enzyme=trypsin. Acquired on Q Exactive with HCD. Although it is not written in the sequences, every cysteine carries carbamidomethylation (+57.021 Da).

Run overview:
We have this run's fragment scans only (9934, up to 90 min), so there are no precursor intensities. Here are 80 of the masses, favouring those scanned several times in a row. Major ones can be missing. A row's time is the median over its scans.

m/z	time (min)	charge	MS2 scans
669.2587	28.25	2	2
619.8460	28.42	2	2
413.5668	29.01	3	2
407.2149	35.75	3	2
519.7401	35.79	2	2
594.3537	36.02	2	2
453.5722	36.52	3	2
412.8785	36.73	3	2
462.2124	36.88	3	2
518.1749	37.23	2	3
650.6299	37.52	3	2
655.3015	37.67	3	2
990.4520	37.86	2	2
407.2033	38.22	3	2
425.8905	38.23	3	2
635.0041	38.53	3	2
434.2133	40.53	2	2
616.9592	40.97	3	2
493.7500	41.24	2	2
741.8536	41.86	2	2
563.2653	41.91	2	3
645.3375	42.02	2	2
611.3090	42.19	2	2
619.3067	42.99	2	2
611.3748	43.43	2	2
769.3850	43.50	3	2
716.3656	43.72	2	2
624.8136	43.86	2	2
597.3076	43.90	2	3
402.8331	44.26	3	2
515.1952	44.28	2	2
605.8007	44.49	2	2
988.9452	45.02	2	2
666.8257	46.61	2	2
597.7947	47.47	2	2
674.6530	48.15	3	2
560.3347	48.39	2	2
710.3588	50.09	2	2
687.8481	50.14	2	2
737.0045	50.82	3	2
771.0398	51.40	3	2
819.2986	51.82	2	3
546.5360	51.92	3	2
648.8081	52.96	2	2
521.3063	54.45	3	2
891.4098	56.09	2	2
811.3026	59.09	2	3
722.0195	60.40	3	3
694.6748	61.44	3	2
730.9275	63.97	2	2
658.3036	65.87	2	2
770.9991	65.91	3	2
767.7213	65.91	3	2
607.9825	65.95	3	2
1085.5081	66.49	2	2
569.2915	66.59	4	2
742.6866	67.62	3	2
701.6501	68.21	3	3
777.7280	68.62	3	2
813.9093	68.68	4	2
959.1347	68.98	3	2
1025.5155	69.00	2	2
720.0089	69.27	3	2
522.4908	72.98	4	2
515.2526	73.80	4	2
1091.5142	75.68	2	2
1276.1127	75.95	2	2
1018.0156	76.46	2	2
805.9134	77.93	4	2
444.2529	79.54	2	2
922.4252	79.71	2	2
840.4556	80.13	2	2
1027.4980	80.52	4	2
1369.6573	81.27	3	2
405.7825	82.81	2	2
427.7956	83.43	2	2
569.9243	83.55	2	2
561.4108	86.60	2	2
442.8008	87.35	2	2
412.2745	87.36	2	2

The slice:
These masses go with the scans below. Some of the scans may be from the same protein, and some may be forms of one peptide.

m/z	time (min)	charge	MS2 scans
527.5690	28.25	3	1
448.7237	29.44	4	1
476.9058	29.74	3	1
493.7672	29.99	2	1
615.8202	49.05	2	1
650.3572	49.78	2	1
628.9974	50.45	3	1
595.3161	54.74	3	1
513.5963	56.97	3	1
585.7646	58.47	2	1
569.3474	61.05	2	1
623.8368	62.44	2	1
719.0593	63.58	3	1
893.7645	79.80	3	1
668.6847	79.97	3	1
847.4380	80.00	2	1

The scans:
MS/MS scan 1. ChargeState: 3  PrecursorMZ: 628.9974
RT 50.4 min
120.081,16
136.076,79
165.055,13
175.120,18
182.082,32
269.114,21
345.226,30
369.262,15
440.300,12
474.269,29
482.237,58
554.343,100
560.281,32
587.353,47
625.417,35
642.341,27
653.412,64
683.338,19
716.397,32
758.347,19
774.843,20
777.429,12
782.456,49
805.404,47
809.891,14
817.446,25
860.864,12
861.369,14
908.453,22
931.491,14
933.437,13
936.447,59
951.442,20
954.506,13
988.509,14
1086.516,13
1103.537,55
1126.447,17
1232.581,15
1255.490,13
Sequence: RLVANVEN[+0.9840]GNTELEGLR (high, 98%)
What each peak is: 175.120 is y1 +R, 345.226 is y3 +GL, 474.269 is y4 +E, 587.353 is y5 +L, 716.397 is y6 +E, 817.446 is y7 +T, 931.491 is y8 +N, 988.509 is y9 +G, 1103.537 is y10 +N[+0.9840], 1232.581 is y11 +E, 369.262 is b3 +RLV, 440.300 is b4 +A, 554.343 is b5 +N, 653.412 is b6 +V, 782.456 is b7 +E, 954.506 is b9 +N[+0.9840]G, 1086.516 is y10-NH3, 625.417 is a6

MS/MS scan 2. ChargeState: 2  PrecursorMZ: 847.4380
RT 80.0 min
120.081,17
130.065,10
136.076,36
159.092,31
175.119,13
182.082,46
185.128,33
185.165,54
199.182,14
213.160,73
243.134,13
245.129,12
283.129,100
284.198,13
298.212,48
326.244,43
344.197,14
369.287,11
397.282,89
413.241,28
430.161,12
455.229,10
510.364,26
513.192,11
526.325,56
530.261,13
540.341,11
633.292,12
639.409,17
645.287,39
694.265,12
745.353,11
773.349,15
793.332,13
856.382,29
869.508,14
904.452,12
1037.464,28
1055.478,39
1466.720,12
Sequence: VIIALEPFVGEDGATY (fairly high, 90%)
What each peak is: 182.082 is y1 +Y, 283.129 is y2 +T, 1055.478 is y10, 213.160 is b2 +VI, 326.244 is b3 +I, 397.282 is b4 +A, 510.364 is b5 +L, 639.409 is b6 +E, 694.265 is y7-H2O, 793.332 is y8-H2O, 1037.464 is y10-H2O, 185.165 is a2, 369.287 is a4, 185.128 is internal IA, 243.134 is internal LE, 245.129 is internal PF, 298.212 is internal IIA, 344.197 is internal PFV, 530.261 is internal PFVGE, 645.287 is internal PFVGED, 120.081 is F immonium, 136.076 is Y immonium

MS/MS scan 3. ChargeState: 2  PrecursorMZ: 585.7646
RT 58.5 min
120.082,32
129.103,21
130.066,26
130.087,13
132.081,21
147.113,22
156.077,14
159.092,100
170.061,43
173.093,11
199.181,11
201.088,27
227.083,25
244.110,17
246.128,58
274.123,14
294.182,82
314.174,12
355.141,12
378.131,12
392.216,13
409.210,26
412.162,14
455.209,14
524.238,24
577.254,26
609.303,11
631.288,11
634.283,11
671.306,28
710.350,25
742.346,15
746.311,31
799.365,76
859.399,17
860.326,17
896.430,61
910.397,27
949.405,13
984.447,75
Sequence: WGQGAFDDFK (high, 99%)
What each peak is: 147.113 is y1 +K, 294.182 is y2 +F, 409.210 is y3 +D, 524.238 is y4 +D, 671.306 is y5 +F, 742.346 is y6 +A, 799.365 is y7 +G, 984.447 is y9 +GQ, 244.110 is b2 +WG, 129.103 is y1-H2O, 130.087 is y1-NH3, 910.397 is y8-NH3, 455.209 is y8-H2O^2, 355.141 is b3-NH3, 412.162 is b4-NH3, 860.326 is b8-NH3, 577.254 is prec-NH3^2, 378.131 is internal FDD, 120.082 is F immonium, 159.092 is W immonium

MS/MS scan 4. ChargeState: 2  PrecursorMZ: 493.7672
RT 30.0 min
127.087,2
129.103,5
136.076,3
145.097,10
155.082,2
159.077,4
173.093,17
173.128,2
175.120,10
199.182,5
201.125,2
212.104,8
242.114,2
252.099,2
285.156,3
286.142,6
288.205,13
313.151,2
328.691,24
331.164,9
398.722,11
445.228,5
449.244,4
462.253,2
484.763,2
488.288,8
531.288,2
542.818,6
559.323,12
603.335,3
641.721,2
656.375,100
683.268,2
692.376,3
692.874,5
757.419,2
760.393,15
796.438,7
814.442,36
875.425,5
Sequence: ATGTPAAELR (high, 99%)
What each peak is: 175.120 is y1 +R, 288.205 is y2 +L, 488.288 is y4 +AE, 559.323 is y5 +A, 656.375 is y6 +P, 328.691 is y6^2, 757.419 is y7 +T, 814.442 is y8 +G, 173.093 is b2 +AT, 331.164 is b4 +GT, 796.438 is y8-H2O, 398.722 is y8-H2O^2, 449.244 is y9-H2O^2, 155.082 is b2-H2O, 212.104 is b3-H2O, 313.151 is b4-H2O, 145.097 is a2, 484.763 is prec-H2O^2, 159.077 is internal TG

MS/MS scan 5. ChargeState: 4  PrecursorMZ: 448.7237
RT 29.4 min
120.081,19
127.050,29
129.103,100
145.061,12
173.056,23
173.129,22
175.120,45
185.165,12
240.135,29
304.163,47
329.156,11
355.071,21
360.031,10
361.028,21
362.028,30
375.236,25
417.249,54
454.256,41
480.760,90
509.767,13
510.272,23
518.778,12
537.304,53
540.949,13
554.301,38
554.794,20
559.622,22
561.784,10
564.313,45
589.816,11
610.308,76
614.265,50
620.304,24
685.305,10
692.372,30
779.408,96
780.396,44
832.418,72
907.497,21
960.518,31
Sequence: DGGRGGNAAEKSQFIER (high, 99%)
What each peak is: 175.120 is y1 +R, 304.163 is y2 +E, 417.249 is y3 +I, 564.313 is y4 +F, 692.372 is y5 +Q, 779.408 is y6 +S, 907.497 is y7 +K, 454.256 is y7^2, 518.778 is y8^2 +E, 554.301 is y9^2 +A, 589.816 is y10^2 +A, 559.622 is y16^3, 173.056 is b2 +DG, 614.265 is b7, 685.305 is b8 +A, 509.767 is y8-H2O^2, 145.061 is a2, 120.081 is F immonium

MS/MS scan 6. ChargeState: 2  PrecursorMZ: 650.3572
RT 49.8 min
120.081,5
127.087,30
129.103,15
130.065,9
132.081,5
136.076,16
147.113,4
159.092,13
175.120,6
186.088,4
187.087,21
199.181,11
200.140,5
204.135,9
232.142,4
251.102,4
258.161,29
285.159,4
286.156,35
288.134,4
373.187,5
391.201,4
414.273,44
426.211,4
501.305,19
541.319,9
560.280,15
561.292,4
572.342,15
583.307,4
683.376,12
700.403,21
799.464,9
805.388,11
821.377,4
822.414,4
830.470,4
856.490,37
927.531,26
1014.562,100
Sequence: VWSAGVQASPLGK (high, 99%)
What each peak is: 147.113 is y1 +K, 204.135 is y2 +G, 414.273 is y4 +PL, 501.305 is y5 +S, 572.342 is y6 +A, 700.403 is y7 +Q, 799.464 is y8 +V, 856.490 is y9 +G, 927.531 is y10 +A, 1014.562 is y11 +S, 286.156 is b2 +VW, 373.187 is b3 +S, 129.103 is y1-H2O, 683.376 is y7-NH3, 426.211 is b4-H2O, 258.161 is a2, 285.159 is internal GVQ, 159.092 is W immonium

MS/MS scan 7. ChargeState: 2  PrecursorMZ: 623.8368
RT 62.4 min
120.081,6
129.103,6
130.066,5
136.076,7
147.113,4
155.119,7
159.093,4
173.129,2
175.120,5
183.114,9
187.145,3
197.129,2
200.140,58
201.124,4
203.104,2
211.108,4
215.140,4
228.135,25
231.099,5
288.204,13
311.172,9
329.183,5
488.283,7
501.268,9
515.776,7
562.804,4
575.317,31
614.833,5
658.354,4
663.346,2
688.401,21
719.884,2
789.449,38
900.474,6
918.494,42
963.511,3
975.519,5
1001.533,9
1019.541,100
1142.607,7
Sequence: NLTETLSAELR (high, 99%)
What each peak is: 175.120 is y1 +R, 288.204 is y2 +L, 488.283 is y4 +AE, 575.317 is y5 +S, 688.401 is y6 +L, 789.449 is y7 +T, 918.494 is y8 +E, 1019.541 is y9 +T, 228.135 is b2 +NL, 329.183 is b3 +T, 900.474 is y8-H2O, 1001.533 is y9-H2O, 501.268 is y9-H2O^2, 211.108 is b2-NH3, 311.172 is b3-H2O, 200.140 is a2, 614.833 is prec-H2O^2, 173.129 is internal LS-CO, 183.114 is internal LS-H2O, 187.145 is internal LT-CO, 197.129 is internal LT-H2O, 201.124 is internal LS, 203.104 is internal TE-CO, 215.140 is internal LT, 231.099 is internal TE

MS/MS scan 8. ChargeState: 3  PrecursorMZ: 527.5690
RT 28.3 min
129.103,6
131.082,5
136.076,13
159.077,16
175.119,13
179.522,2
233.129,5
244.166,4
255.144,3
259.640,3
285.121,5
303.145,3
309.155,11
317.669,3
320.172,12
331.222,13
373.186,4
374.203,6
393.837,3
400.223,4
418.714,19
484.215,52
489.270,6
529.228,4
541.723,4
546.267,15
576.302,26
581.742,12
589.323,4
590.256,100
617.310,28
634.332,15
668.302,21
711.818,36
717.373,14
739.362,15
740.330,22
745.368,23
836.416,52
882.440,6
Sequence: TGSGVPDYQDDDRR (high, 99%)
What each peak is: 175.119 is y1 +R, 331.222 is y2 +R, 484.215 is y7^2, 541.723 is y8^2 +D, 590.256 is y9^2 +P, 668.302 is y11^2 +GV, 711.818 is y12^2 +S, 740.330 is y13^2 +G, 159.077 is b2 +TG, 581.742 is y9-NH3^2, 285.121 is b4-H2O, 131.082 is a2, 136.076 is Y immonium
Another precursor seems to contribute: YRPEAQPYSSTGPK, charge 3, m/z 527.60; its peaks: 244.166 is y2, 320.172 is b2, 489.270 is y5, 546.267 is b4, 576.302 is y6, 617.310 is b5, 739.362 is y7, 745.368 is b6, 836.416 is y8

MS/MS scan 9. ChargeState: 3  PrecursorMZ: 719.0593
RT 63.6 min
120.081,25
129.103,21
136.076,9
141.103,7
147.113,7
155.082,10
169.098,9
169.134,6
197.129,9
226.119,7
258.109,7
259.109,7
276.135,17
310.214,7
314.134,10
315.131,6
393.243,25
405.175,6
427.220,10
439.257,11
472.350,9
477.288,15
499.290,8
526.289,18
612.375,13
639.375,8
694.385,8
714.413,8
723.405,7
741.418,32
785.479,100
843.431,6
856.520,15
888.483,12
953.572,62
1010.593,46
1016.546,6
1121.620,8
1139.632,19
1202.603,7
Sequence: SSKPVIEFQEGPAPTDLVIK (high, 99%)
What each peak is: 147.113 is y1 +K, 472.350 is y4 +LVI, 785.479 is y7 +PTD, 393.243 is y7^2, 856.520 is y8 +A, 953.572 is y9 +P, 477.288 is y9^2, 1010.593 is y10 +G, 1139.632 is y11 +E, 499.290 is b5, 612.375 is b6 +I, 741.418 is b7 +E, 888.483 is b8 +F, 1016.546 is b9 +Q, 1202.603 is b11 +EG, 129.103 is y1-H2O, 1121.620 is y11-H2O, 723.405 is b7-H2O, 141.103 is internal PA-CO, 155.082 is internal GP, 169.098 is internal PA, 169.134 is internal PV-CO, 197.129 is internal PV, 226.119 is internal GPA, 258.109 is internal QE, 276.135 is internal FQ, 310.214 is internal PVI, 314.134 is internal PTD, 315.131 is internal QEG, 405.175 is internal EFQ, 427.220 is internal PTDL, 439.257 is internal PVIE, 526.289 is internal PTDLV, 639.375 is internal PTDLVI, 120.081 is F immonium

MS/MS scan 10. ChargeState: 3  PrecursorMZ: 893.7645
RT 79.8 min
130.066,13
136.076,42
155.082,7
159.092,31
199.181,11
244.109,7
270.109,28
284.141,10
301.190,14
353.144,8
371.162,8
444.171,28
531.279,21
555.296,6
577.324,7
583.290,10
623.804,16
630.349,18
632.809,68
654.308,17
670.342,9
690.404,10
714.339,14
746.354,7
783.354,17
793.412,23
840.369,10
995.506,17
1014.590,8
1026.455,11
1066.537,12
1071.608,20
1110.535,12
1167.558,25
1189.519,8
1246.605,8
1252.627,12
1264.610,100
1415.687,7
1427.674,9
Sequence: ILPWCPIEGWYPGDTTYVTEGPK (high, 99%)
What each peak is: 301.190 is y3 +GPK, 531.279 is y5 +TE, 630.349 is y6 +V, 793.412 is y7 +Y, 995.506 is y9 +TT, 1110.535 is y10 +D, 1167.558 is y11 +G, 1264.610 is y12 +P, 632.809 is y12^2, 1427.674 is y13 +Y, 714.339 is y13^2, 670.342 is b5, 1066.537 is b9, 1252.627 is b10 +W, 1415.687 is b11 +Y, 1246.605 is y12-H2O, 623.804 is y12-H2O^2, 199.181 is a2, 155.082 is internal PG, 244.109 is internal GW, 270.109 is internal PGD, 284.141 is internal PW, 444.171 is internal PWC, 583.290 is internal PIEGW, 654.308 is internal PWCPI, 746.354 is internal PIEGWY, 783.354 is internal PWCPIE, 136.076 is Y immonium, 159.092 is W immonium

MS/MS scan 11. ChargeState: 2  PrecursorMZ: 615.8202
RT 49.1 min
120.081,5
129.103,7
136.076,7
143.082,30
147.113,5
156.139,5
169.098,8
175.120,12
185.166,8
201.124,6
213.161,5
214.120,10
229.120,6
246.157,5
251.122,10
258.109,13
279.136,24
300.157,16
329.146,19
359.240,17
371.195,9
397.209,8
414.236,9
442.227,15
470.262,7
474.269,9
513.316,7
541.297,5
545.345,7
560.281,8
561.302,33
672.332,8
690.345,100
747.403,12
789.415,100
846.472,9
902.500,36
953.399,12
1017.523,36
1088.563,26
Sequence: AAADLVESDLAR (high, 99%)
What each peak is: 175.120 is y1 +R, 246.157 is y2 +A, 359.240 is y3 +L, 474.269 is y4 +D, 561.302 is y5 +S, 690.345 is y6 +E, 789.415 is y7 +V, 902.500 is y8 +L, 1017.523 is y9 +D, 1088.563 is y10 +A, 143.082 is b2 +AA, 214.120 is b3 +A, 329.146 is b4 +D, 442.227 is b5 +L, 541.297 is b6 +V, 672.332 is y6-H2O, 414.236 is a5, 185.166 is internal LV-CO, 201.124 is internal DL-CO, 213.161 is internal LV, 229.120 is internal DL, 258.109 is internal AAD, 300.157 is internal ADL, 371.195 is internal AADL

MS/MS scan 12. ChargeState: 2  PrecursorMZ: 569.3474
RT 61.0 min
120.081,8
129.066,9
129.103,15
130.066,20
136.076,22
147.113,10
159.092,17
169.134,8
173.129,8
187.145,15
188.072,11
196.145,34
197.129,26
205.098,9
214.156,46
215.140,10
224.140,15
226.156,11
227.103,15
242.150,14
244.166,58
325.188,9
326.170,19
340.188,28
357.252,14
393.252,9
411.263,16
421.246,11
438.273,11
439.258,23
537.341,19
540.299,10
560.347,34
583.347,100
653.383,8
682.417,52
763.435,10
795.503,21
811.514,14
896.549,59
Sequence: QITIVPELPK (high, 99%)
What each peak is: 147.113 is y1 +K, 244.166 is y2 +P, 357.252 is y3 +L, 583.347 is y5 +PE, 682.417 is y6 +V, 795.503 is y7 +I, 896.549 is y8 +T, 242.150 is b2 +QI, 129.103 is y1-H2O, 226.156 is y2-H2O, 224.140 is b2-H2O, 325.188 is b3-H2O, 326.170 is b3-NH3, 438.273 is b4-H2O, 439.258 is b4-NH3, 537.341 is b5-H2O, 763.435 is b7-H2O, 214.156 is a2, 560.347 is prec-H2O^2, 169.134 is internal VP-CO, 187.145 is internal IT-CO, 197.129 is internal VP, 215.140 is internal IT, 227.103 is internal PE, 340.188 is internal PEL, 411.263 is internal TIVP

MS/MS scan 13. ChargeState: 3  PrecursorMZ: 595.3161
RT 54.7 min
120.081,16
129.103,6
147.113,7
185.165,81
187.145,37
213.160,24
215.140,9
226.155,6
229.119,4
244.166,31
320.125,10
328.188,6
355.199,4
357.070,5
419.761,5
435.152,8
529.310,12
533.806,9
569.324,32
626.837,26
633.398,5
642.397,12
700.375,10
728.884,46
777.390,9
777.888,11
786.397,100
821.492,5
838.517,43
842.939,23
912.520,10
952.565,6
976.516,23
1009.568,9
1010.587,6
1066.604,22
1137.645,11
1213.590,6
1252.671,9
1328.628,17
Sequence: VLDGFDAGGNPVLREPK (high, 99%)
What each peak is: 147.113 is y1 +K, 244.166 is y2 +P, 529.310 is y4 +RE, 642.397 is y5 +L, 838.517 is y7 +PV, 419.761 is y7^2, 952.565 is y8 +N, 1066.604 is y10 +GG, 533.806 is y10^2, 1137.645 is y11 +A, 569.324 is y11^2, 1252.671 is y12 +D, 626.837 is y12^2, 700.375 is y13^2 +F, 728.884 is y14^2 +G, 786.397 is y15^2 +D, 842.939 is y16^2 +L, 213.160 is b2 +VL, 328.188 is b3 +D, 129.103 is y1-H2O, 226.155 is y2-H2O, 355.199 is y3-H2O, 821.492 is y7-NH3, 777.390 is y15-H2O^2, 777.888 is y15-NH3^2, 185.165 is a2, 229.119 is internal LD, 320.125 is internal DGF, 435.152 is internal DGFD, 120.081 is F immonium

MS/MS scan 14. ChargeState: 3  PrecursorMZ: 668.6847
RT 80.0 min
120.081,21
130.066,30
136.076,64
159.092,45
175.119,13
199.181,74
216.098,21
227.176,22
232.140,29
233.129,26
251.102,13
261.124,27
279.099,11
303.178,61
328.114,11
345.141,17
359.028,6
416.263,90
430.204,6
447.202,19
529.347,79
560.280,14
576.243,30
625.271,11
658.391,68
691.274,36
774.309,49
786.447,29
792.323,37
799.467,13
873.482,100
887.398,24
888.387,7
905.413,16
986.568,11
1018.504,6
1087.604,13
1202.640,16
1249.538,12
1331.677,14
Sequence: LIPYWEDTISQELLAGR (high, 99%)
What each peak is: 175.119 is y1 +R, 232.140 is y2 +G, 303.178 is y3 +A, 416.263 is y4 +L, 529.347 is y5 +L, 658.391 is y6 +E, 786.447 is y7 +Q, 873.482 is y8 +S, 986.568 is y9 +I, 1087.604 is y10 +T, 1202.640 is y11 +D, 1331.677 is y12 +E, 227.176 is b2 +LI, 199.181 is a2, 216.098 is internal SQ, 233.129 is internal PY-CO, 261.124 is internal PY, 345.141 is internal SQE, 447.202 is internal PYW, 576.243 is internal PYWE, 691.274 is internal PYWED, 792.323 is internal PYWEDT, 136.076 is Y immonium, 159.092 is W immonium

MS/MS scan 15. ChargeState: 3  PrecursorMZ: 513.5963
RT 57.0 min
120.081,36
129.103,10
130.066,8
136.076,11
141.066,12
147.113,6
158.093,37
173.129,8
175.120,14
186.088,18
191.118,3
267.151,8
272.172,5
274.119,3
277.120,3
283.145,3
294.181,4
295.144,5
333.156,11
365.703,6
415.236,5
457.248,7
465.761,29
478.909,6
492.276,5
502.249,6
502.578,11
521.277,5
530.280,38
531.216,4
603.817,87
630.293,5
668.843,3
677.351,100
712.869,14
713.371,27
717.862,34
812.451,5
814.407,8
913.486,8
Sequence: NAFFETVAEAQRR (high, 99%)
What each peak is: 175.120 is y1 +R, 365.703 is y6^2, 415.236 is y7^2 +V, 465.761 is y8^2 +T, 530.280 is y9^2 +E, 603.817 is y10^2 +F, 677.351 is y11^2 +F, 712.869 is y12^2 +A, 186.088 is b2 +NA, 333.156 is b3 +F, 713.371 is y6-NH3, 913.486 is y8-NH3, 457.248 is y8-NH3^2, 521.277 is y9-H2O^2, 668.843 is y11-NH3^2, 158.093 is a2, 267.151 is internal FF-CO, 277.120 is internal FE, 295.144 is internal FF, 120.081 is F immonium

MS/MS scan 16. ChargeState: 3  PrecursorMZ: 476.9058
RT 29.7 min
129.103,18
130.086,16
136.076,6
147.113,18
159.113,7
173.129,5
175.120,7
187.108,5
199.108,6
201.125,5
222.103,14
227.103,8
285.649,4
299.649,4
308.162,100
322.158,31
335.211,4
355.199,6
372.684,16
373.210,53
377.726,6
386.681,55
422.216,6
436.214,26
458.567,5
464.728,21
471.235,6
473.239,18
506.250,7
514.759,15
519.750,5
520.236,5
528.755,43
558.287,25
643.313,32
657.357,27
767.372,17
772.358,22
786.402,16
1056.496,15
Sequence: RYWHEVGQPEK (high, 99%)
What each peak is: 147.113 is y1 +K, 373.210 is y3 +PE, 187.108 is y3^2, 558.287 is y5 +GQ, 657.357 is y6 +V, 786.402 is y7 +E, 506.250 is b3 +RYW, 643.313 is b4 +H, 322.158 is b4^2, 772.358 is b5 +E, 386.681 is b5^2, 436.214 is b6^2 +V, 464.728 is b7^2 +G, 1056.496 is b8 +Q, 528.755 is b8^2, 129.103 is y1-H2O, 130.086 is y1-NH3, 355.199 is y3-H2O, 519.750 is b8-H2O^2, 520.236 is b8-NH3^2, 471.235 is prec-NH3^3, 199.108 is internal PE-CO, 227.103 is internal PE, 136.076 is Y immonium

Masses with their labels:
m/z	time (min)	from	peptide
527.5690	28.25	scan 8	TGSGVPDYQDDDRR
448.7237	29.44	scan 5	DGGRGGNAAEKSQFIER
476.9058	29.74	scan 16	RYWHEVGQPEK
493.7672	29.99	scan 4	ATGTPAAELR
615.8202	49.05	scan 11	AAADLVESDLAR
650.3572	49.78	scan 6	VWSAGVQASPLGK
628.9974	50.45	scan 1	RLVANVEN[+0.9840]GNTELEGLR
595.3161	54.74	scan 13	VLDGFDAGGNPVLREPK
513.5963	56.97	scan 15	NAFFETVAEAQRR
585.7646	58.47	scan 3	WGQGAFDDFK
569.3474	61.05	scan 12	QITIVPELPK
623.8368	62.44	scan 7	NLTETLSAELR
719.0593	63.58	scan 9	SSKPVIEFQEGPAPTDLVIK
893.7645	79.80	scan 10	ILPWCPIEGWYPGDTTYVTEGPK
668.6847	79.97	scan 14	LIPYWEDTISQELLAGR
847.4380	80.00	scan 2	VIIALEPFVGEDGATY